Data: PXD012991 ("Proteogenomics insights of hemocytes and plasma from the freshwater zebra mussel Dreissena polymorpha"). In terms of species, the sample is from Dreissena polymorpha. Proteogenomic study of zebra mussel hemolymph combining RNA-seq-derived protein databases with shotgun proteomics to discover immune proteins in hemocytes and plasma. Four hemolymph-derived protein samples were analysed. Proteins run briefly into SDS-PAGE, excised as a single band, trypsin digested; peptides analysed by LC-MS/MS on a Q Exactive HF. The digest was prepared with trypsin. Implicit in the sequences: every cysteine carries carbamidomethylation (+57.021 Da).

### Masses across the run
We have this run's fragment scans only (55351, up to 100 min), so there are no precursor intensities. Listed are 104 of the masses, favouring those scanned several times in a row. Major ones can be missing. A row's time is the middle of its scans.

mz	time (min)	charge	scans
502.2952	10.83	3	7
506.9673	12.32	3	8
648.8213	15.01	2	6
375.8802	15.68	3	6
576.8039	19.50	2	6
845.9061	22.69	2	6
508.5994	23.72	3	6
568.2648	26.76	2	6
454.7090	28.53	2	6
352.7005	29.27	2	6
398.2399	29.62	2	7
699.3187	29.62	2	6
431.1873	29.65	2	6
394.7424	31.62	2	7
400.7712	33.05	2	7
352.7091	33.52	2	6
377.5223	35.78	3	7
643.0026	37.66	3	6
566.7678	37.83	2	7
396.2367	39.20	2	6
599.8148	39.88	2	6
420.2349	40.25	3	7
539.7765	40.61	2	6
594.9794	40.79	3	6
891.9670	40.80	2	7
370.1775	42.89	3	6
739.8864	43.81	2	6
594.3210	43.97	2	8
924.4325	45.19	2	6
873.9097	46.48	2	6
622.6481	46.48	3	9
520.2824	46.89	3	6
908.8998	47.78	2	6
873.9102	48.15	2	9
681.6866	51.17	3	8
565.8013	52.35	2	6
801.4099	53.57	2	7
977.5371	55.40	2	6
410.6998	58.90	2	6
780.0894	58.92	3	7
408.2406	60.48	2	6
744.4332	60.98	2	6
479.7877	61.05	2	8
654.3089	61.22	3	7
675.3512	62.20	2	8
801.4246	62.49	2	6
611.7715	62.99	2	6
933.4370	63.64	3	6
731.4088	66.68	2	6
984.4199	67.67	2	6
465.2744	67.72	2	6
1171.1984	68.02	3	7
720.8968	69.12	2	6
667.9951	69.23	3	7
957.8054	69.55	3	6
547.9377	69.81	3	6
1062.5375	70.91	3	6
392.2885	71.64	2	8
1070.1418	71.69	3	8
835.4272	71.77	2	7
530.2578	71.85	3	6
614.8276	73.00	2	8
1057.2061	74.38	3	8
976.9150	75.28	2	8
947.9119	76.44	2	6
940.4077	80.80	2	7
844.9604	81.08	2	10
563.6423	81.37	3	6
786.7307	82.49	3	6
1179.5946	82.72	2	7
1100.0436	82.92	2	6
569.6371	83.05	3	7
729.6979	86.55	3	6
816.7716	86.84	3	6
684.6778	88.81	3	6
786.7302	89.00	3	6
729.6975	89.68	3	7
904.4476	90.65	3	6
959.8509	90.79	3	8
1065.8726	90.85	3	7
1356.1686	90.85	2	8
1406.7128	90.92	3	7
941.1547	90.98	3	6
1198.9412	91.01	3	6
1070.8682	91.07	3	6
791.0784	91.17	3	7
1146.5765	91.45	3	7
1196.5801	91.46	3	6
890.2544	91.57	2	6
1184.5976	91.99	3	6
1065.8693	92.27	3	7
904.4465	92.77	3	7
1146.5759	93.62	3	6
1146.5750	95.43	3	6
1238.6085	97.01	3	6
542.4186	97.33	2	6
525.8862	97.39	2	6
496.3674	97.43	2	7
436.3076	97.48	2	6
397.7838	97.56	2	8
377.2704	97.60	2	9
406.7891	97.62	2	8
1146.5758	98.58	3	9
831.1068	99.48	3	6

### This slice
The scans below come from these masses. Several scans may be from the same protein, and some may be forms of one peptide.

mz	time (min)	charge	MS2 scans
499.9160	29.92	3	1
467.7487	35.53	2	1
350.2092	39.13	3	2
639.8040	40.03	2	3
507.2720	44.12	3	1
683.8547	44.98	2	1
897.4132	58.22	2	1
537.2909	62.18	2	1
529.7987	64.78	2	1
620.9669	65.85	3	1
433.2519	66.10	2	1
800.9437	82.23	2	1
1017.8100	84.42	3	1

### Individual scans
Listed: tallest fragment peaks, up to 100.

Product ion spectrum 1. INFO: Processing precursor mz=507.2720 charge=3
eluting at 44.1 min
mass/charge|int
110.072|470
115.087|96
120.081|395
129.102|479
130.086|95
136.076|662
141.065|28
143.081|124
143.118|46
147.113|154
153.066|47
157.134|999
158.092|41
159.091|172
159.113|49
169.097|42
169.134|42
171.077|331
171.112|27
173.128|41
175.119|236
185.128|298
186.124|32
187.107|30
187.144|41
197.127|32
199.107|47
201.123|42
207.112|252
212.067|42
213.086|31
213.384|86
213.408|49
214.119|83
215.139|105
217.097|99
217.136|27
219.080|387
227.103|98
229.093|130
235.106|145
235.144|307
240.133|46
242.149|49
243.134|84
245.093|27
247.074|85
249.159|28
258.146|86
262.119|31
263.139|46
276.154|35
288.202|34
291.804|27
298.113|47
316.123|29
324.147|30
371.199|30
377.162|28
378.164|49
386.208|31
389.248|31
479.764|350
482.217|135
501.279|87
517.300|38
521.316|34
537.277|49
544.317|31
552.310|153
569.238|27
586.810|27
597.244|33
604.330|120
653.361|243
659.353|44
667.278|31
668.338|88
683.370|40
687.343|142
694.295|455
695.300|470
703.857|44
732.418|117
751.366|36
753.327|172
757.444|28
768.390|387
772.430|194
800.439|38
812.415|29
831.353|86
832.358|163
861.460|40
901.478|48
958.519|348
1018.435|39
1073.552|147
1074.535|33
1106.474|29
Ion assignments:
  147.113 y1
  276.154 y2
  517.300 y4
  604.330 y5
  732.418 y6
  861.460 y7
  958.519 y8
  479.764 y8^2+
  1073.552 y9
  537.277 y9^2+
  586.810 y10^2+
  668.338 y11^2+
  703.857 y12^2+
  185.128 b2
  659.353 b6
  687.343 b12^2+
  129.102 y1-18
  130.086 y1-17
  258.146 y2-18
  386.208 y3-18
  157.134 a2
  378.164 int. YVD
  683.370 int. PEKSLQ
  136.076 Imm-Y
ID: LAYVDPEKSLQEK
Certainty: secure, 99%
Source protein: STI1/HOP DP domain-containing protein (DPMN_087679, A0A9D4QVU0)
Further peaks fit a co-eluting peptide: DMDTYTIR (2+), giving y1 175.119, b2 247.074, y2 288.202, y3 389.248, y4 552.310, y5 653.361, y6 768.390

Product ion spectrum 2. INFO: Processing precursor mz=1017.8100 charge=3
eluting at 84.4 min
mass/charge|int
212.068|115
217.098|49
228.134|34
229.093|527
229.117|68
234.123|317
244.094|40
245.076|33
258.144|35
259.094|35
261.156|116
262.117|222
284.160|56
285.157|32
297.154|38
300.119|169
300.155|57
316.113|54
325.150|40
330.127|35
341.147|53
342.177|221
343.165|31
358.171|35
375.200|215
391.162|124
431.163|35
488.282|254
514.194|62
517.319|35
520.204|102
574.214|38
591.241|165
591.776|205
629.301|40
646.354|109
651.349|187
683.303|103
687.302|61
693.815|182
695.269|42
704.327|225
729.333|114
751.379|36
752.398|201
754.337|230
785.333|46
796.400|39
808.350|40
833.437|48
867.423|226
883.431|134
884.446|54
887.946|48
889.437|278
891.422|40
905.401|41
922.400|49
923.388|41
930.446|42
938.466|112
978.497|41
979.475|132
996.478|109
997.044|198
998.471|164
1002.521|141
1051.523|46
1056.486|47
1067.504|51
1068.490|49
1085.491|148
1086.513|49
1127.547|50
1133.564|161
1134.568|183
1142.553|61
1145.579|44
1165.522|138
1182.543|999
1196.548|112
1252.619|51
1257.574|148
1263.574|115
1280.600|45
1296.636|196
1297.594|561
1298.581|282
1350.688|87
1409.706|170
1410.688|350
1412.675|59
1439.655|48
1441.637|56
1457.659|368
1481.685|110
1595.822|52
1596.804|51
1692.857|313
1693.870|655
Ion assignments:
  261.156 y2
  375.200 y3
  488.282 y4
  651.349 y5
  752.398 y6
  883.431 y7
  998.471 y8
  1085.491 y9
  1182.543 y10
  591.776 y10^2+
  1297.594 y11
  1481.685 y13
  262.117 b2
  391.162 b3
  520.204 b4
  591.241 b5
  704.327 b6
  979.475 b8
  1142.553 b9
  1257.574 b10
  629.301 b10^2+
  693.815 b11^2+
  1457.659 b12
  729.333 b12^2+
  358.171 y3-17
  1165.522 y10-17
  574.214 b5-17
  687.302 b6-17
  1439.655 b12-18
  234.123 a2
  228.134 int. LN
  229.093 int. NN
  229.117 int. LD
  245.076 int. DE
  259.094 int. EE
  300.119 int. DPS
  300.155 int. ALD
  316.113 int. DEA
  330.127 int. EEA
  342.177 int. LNN
  431.163 int. PSDM
  695.269 int. PSDMTY
ID: NFEEALKFYDEAIALDPSDMTYLNNK
Certainty: secure, 99%
Source protein: STI1/HOP DP domain-containing protein (DPMN_087679, A0A9D4QVU0)

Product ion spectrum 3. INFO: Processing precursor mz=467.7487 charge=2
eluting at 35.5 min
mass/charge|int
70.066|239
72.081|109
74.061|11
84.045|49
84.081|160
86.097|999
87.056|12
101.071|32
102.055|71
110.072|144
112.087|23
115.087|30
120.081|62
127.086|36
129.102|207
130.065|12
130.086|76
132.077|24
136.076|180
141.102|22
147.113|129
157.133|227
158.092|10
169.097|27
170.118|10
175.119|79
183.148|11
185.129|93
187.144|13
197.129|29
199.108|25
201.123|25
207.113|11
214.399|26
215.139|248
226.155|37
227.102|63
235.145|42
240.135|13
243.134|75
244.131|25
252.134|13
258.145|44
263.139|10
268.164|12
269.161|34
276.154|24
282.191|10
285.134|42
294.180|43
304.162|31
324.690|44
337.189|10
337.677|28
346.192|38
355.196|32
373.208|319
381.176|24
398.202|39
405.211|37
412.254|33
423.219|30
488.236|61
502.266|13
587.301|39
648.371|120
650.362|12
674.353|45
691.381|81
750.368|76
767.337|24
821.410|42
Compared with scan 1, the neutral mass is about 585.31 Da lighter. Shared peaks include that scan's b2, y1 and y2. Shifted by that mass: that scan's y8 to 373.208 (y3 here), y9 to 488.236 (y4 here).
Ion assignments:
  147.113 y1
  276.154 y2
  373.208 y3
  488.236 y4
  587.301 y5
  750.368 y6
  821.410 y7
  185.129 b2
  129.102 y1-18
  130.086 y1-17
  258.145 y2-18
  355.196 y3-18
  157.133 a2
  199.108 int. PE-28
  227.102 int. PE
  235.145 int. YV-28
  263.139 int. YV
  70.066 Imm-P
  72.081 Imm-V
  84.045 Imm-E-18
  84.081 Imm-K-17
  86.097 Imm-L/I
  102.055 Imm-E
  136.076 Imm-Y
ID: LAYVDPEK
Certainty: secure, 99%
Source protein: STI1/HOP DP domain-containing protein (DPMN_087679, A0A9D4QVU0)

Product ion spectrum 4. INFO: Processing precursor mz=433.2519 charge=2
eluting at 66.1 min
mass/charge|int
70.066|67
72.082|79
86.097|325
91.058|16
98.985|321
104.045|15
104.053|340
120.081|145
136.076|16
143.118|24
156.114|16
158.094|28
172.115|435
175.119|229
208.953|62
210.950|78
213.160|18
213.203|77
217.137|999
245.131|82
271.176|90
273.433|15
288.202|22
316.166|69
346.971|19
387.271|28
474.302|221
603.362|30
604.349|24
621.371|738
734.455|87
Ion assignments:
  175.119 y1
  474.302 y4
  621.371 y5
  734.455 y6
  245.131 b2
  158.094 y1-17
  603.362 y5-18
  604.349 y5-17
  217.137 a2
  72.082 Imm-V
  86.097 Imm-L/I
  104.053 Imm-M
  120.081 Imm-F
ID: MLFTVVR
Certainty: favoured, 80%
Source protein: Uncharacterized protein (DPMN_012607, A0A9D4S133), if the peptide is right

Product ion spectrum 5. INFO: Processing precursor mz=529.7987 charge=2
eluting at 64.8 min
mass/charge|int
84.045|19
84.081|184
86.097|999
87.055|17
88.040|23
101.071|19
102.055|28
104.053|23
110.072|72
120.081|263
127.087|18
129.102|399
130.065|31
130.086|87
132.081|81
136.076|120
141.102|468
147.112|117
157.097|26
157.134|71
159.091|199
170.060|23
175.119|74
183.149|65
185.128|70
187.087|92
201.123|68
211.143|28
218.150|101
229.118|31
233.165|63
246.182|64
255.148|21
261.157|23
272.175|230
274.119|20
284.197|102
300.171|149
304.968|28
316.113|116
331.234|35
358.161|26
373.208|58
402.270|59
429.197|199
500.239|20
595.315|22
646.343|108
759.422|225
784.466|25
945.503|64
Ion assignments:
  147.112 y1
  218.150 y2
  331.234 y3
  402.270 y4
  646.343 y6
  759.422 y7
  945.503 y8
  300.171 b2
  129.102 y1-18
  130.086 y1-17
  201.123 y2-17
  272.175 a2
  157.134 int. AI-28
  185.128 int. AI
  229.118 int. LD
  316.113 int. DEA
  358.161 int. LDE
  429.197 int. LDEA
  84.045 Imm-E-18
  84.081 Imm-K-17
  86.097 Imm-L/I
  88.040 Imm-D
  102.055 Imm-E
  159.091 Imm-W
ID: IWLDEAIAK
Certainty: secure, 99%
Source protein: FAD-binding domain-containing protein (DPMN_015641, A0A9D4NE13)

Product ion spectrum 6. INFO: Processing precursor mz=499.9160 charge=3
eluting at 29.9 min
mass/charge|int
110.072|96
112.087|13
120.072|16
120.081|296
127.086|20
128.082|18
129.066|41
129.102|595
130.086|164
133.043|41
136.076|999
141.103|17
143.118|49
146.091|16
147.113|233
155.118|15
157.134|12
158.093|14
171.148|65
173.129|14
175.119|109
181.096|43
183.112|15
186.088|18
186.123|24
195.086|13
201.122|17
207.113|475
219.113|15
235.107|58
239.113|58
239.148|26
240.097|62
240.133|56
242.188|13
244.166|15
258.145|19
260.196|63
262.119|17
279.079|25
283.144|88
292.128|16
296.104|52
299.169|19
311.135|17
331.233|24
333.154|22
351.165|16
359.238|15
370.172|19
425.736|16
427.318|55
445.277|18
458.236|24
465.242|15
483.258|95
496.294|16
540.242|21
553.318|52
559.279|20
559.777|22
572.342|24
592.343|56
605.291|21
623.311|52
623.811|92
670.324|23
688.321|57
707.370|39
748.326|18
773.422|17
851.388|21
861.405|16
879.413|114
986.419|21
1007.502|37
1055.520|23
Ion assignments:
  147.113 y1
  260.196 y2
  331.233 y3
  445.277 y4
  592.343 y5
  707.370 y6
  879.413 y8
  1007.502 y9
  235.107 b2
  129.102 y1-18
  130.086 y1-17
  242.188 y2-18
  861.405 y8-18
  559.279 y10-18^2+
  559.777 y10-17^2+
  623.311 y11-18^2+
  623.811 y11-17^2+
  207.113 a2
  158.093 int. NA-28
  186.088 int. NA
  186.123 int. KG
  262.119 int. FN
  292.128 int. YQ
  299.169 int. NAI
  333.154 int. FNA
  120.081 Imm-F
  136.076 Imm-Y
ID: AYQQKGDDFNAIK
Certainty: secure, 99%
Source protein: STI1/HOP DP domain-containing protein (DPMN_087679, A0A9D4QVU0)

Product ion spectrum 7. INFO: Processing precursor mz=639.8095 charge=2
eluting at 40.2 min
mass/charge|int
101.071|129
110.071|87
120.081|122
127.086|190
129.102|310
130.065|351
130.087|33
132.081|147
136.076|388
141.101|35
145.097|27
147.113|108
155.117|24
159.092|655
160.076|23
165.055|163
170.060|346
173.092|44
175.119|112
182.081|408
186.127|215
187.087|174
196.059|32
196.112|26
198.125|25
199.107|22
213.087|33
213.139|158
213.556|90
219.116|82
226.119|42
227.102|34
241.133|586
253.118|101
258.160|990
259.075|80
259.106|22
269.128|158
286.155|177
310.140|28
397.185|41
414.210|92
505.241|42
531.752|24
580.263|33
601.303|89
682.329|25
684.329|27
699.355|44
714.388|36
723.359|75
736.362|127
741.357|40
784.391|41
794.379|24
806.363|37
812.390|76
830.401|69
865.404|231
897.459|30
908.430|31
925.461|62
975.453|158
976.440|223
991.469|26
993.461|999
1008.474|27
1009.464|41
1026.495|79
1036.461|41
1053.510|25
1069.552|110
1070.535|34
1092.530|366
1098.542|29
Ion assignments:
  182.081 y1
  253.118 y2
  580.263 y5
  736.362 y6
  865.404 y7
  993.461 y8
  1092.530 y9
  286.155 b2
  414.210 b3
  699.355 b5
  1026.495 b8
  975.453 y8-18
  976.440 y8-17
  397.185 b3-17
  682.329 b5-17
  908.430 b7-17
  1009.464 b8-17
  505.241 b8-17^2+
  258.160 a2
  145.097 int. TA-28
  173.092 int. TA
  199.107 int. PE-28
  227.102 int. PE
  101.071 Imm-Q
  136.076 Imm-Y
  159.092 Imm-W
ID: WVQERPETAY
Certainty: secure, 99%
Source protein: Glutathione S-transferase (DPMN_004072, A0A9D4MMT1)

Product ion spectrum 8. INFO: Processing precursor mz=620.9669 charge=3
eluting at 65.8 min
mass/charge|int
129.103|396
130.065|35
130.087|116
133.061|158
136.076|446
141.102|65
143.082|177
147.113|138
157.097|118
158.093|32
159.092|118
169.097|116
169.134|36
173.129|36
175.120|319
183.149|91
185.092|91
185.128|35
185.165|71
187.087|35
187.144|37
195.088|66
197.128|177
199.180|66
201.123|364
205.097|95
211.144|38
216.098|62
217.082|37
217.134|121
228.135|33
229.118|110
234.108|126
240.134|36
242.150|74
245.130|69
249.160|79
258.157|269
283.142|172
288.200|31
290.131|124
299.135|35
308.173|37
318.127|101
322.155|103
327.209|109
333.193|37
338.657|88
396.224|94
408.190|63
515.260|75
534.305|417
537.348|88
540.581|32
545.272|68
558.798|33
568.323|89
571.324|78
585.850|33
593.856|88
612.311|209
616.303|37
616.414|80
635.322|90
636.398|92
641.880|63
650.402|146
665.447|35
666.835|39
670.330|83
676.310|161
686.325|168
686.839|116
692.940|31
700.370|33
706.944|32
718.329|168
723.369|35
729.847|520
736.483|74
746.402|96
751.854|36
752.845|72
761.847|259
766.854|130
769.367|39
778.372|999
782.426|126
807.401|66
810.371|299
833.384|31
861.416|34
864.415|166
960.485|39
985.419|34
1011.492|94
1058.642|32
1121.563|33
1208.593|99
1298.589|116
Ion assignments:
  175.120 y1
  616.414 y5
  1121.563 y9
  1208.593 y10
  751.854 y12^2+
  211.144 b2
  158.093 y1-17
  183.149 a2
  136.076 Imm-Y
ID: IPFYMSTDCESLLKR selected as M+1
Certainty: uncertain, 45%
Source protein: non-specific serine/threonine protein kinase (DPMN_086688, A0A9D4KQW5), if the peptide is right

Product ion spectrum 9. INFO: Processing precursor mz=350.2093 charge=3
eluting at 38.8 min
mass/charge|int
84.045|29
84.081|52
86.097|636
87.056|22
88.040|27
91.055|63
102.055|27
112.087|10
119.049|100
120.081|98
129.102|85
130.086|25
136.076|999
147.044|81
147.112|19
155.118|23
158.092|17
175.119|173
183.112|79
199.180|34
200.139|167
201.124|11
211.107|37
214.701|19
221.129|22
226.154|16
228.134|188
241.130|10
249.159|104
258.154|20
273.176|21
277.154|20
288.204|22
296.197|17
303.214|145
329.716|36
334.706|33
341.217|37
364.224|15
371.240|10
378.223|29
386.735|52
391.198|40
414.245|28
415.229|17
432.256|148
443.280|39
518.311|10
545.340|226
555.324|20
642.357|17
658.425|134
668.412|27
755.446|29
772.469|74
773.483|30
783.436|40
Ion assignments:
  175.119 y1
  303.214 y2
  432.256 y3
  545.340 y4
  273.176 y4^2+
  658.425 y5
  329.716 y5^2+
  772.469 y6
  386.735 y6^2+
  443.280 y7^2+
  277.154 b2
  391.198 b3
  158.092 y1-17
  414.245 y3-18
  415.229 y3-17
  755.446 y6-17
  378.223 y6-17^2+
  249.159 a2
  200.139 int. LN-28
  228.134 int. LN
  341.217 int. LNL
  84.045 Imm-E-18
  84.081 Imm-K-17
  86.097 Imm-L/I
  87.056 Imm-N
  102.055 Imm-E
  112.087 Imm-R-17
  136.076 Imm-Y
ID: YLNLIEKR
Certainty: secure, 99%
Source protein: Glutathione S-transferase (DPMN_004072, A0A9D4MMT1)

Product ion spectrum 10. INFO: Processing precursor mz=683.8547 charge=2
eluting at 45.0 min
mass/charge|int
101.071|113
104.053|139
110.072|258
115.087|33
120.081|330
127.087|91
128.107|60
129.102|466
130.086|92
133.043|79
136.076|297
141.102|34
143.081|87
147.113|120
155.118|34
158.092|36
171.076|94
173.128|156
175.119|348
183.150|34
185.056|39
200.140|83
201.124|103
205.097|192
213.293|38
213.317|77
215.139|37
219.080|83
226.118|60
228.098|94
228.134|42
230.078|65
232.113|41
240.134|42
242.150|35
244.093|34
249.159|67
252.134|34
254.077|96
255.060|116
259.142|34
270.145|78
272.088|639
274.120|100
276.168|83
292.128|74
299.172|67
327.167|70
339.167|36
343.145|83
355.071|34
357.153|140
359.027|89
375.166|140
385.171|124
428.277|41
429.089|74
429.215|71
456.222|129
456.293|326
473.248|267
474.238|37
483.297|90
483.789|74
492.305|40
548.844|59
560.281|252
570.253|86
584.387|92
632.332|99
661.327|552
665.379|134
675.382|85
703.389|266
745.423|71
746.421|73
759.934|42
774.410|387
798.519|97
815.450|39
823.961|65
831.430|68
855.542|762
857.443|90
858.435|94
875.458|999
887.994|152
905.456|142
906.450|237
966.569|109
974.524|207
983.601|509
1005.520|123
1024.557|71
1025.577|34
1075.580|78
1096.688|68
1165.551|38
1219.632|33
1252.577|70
Ion assignments:
  175.119 y1
  473.248 y5
  560.281 y6
  661.327 y7
  774.410 y8
  875.458 y9
  974.524 y10
  1075.580 y11
  1219.632 y13
  205.097 b2
  292.128 b3
  158.092 y1-17
  456.222 y5-17
  857.443 y9-18
  858.435 y9-17
  274.120 b3-18
  375.166 b4-18
  474.238 b5-18
  120.081 Imm-F
ID: FGSTVTLTSPGSGR
Certainty: secure, 99%
Source protein: Forty-two-three domain-containing protein 1 (DPMN_132417, A0A9D4FWP6)

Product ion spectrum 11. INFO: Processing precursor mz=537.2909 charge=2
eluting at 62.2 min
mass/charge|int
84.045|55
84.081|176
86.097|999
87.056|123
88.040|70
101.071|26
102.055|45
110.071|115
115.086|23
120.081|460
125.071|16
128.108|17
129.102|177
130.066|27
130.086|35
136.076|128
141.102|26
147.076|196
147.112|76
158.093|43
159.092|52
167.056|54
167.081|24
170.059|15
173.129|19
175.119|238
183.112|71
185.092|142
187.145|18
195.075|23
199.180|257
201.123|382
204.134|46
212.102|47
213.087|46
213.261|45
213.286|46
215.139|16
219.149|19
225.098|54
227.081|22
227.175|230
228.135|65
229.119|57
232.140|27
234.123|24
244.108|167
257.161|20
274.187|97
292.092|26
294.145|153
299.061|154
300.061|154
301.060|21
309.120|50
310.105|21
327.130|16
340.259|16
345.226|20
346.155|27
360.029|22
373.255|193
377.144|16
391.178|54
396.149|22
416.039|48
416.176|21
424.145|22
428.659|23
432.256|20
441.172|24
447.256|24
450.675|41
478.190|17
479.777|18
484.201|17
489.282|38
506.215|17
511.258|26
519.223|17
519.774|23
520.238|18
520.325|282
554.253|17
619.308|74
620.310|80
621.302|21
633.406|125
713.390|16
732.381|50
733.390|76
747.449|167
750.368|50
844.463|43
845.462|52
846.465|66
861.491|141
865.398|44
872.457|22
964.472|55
Ion assignments:
  175.119 y1
  274.187 y2
  373.255 y3
  520.325 y4
  747.449 y6
  327.130 b2
  158.093 y1-17
  257.161 y2-17
  309.120 b2-18
  84.045 Imm-Q-17
  101.071 Imm-Q
  120.081 Imm-F
  136.076 Imm-Y
ID: YYVQFVVR
Certainty: favoured, 70%
Source protein: Uncharacterized protein (DPMN_182492, A0A9D4DGK8), if the peptide is right

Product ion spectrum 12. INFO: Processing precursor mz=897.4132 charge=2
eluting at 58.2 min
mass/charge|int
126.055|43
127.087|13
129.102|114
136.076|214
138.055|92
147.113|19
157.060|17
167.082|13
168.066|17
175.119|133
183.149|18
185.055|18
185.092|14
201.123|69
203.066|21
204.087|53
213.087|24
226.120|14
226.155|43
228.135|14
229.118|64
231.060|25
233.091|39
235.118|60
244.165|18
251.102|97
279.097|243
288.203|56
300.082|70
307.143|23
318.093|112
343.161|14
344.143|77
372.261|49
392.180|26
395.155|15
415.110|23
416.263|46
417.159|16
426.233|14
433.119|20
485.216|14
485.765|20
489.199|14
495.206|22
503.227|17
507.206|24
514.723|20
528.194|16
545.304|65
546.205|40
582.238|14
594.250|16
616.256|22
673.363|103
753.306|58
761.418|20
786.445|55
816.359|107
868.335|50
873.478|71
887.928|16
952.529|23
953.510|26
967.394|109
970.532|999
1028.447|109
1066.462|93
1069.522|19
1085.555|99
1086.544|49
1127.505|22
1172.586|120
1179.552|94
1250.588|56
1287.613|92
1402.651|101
Ion assignments:
  175.119 y1
  288.203 y2
  416.263 y3
  545.304 y4
  673.363 y5
  786.445 y6
  873.478 y7
  970.532 y8
  485.765 y8^2+
  1085.555 y9
  1172.586 y10
  1287.613 y11
  1402.651 y12
  279.097 b2
  392.180 b3
  507.206 b4
  952.529 y8-18
  953.510 y8-17
  489.199 b4-18
  251.102 a2
  167.082 int. PS-18
  185.055 int. DS-18
  185.092 int. PS
  201.123 int. SL
  203.066 int. DS
  213.087 int. DP
  229.118 int. DL
  231.060 int. DD
  300.082 int. DDS-18
  318.093 int. DDS
  344.143 int. DLD
  426.233 int. PSLQ
  433.119 int. DDSD
  136.076 Imm-Y
ID: YDLDDSDPSLQEQIR
Certainty: secure, 99%
Source protein: Forty-two-three domain-containing protein 1 (DPMN_132417, A0A9D4FWP6)

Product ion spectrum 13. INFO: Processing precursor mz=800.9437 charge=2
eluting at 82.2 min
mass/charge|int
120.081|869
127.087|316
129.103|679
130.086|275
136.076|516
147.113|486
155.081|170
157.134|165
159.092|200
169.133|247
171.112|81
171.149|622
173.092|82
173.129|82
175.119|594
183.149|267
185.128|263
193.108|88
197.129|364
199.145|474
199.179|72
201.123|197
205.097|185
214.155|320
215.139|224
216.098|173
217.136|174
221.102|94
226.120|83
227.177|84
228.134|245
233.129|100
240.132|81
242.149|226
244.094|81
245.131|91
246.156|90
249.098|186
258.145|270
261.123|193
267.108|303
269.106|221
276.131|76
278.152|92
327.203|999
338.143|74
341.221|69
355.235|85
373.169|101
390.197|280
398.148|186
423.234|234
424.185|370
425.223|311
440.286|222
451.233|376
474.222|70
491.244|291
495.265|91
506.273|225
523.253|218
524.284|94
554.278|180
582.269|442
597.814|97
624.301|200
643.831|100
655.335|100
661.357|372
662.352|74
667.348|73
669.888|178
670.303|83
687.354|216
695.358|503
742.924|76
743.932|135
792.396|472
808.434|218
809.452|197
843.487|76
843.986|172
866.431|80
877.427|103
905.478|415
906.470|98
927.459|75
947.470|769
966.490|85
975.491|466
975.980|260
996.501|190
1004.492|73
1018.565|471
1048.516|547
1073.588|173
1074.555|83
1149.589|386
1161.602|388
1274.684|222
Ion assignments:
  147.113 y1
  278.152 y2
  425.223 y3
  687.354 y5
  947.470 y7
  1048.516 y8
  1161.602 y9
  1274.684 y10
  199.145 b2
  327.203 b3
  440.286 b4
  129.103 y1-18
  130.086 y1-17
  171.149 a2
  341.221 int. VQI
  355.235 int. QIL
  424.185 int. PYY
  523.253 int. PYYV
  120.081 Imm-F
  136.076 Imm-Y
ID: VVQILTPYYVFMK
Certainty: secure, 99%
Source protein: Sorting nexin-27 (DPMN_110973, A0A9D4KD14)

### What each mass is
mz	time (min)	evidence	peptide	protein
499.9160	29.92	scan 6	AYQQKGDDFNAIK	STI1/HOP DP domain-containing protein (A0A9D4QVU0)
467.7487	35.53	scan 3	LAYVDPEK	STI1/HOP DP domain-containing protein (A0A9D4QVU0)
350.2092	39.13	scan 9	YLNLIEKR	Glutathione S-transferase (A0A9D4MMT1)
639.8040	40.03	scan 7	WVQERPETAY	Glutathione S-transferase (A0A9D4MMT1)
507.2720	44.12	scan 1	LAYVDPEKSLQEK	STI1/HOP DP domain-containing protein (A0A9D4QVU0)
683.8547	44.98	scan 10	FGSTVTLTSPGSGR	Forty-two-three domain-containing protein 1 (A0A9D4FWP6)
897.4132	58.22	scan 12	YDLDDSDPSLQEQIR	Forty-two-three domain-containing protein 1 (A0A9D4FWP6)
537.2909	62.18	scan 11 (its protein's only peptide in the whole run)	YYVQFVVR (uncertain)	Uncharacterized protein (A0A9D4DGK8), if the peptide is right (rests on one peptide)
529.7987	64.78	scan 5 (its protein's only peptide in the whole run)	IWLDEAIAK	FAD-binding domain-containing protein (A0A9D4NE13) (rests on one peptide)
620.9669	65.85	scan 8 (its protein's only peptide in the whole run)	IPFYMSTDCESLLKR selected as M+1 (only a guess)	non-specific serine/threonine protein kinase (A0A9D4KQW5), if the peptide is right (rests on one peptide)
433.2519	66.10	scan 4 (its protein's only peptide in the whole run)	MLFTVVR (uncertain)	Uncharacterized protein (A0A9D4S133), if the peptide is right (rests on one peptide)
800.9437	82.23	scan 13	VVQILTPYYVFMK	Sorting nexin-27 (A0A9D4KD14)
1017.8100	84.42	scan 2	NFEEALKFYDEAIALDPSDMTYLNNK	STI1/HOP DP domain-containing protein (A0A9D4QVU0)

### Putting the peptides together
- Scans 1, 2, 3 and 6: 4 peptides of STI1/HOP DP domain-containing protein (DPMN_087679, A0A9D4QVU0). These scans cover residues 254-279, 323-335 and 366-378 of its 399 residues.
- Scans 7 and 9: 2 peptides of Glutathione S-transferase (DPMN_004072, A0A9D4MMT1). These scans cover residues 130-137 and 201-210 of its 210 residues.
- Scans 10 and 12: 2 peptides of Forty-two-three domain-containing protein 1 (DPMN_132417, A0A9D4FWP6). These scans cover residues 264-277 and 346-360 of its 415 residues.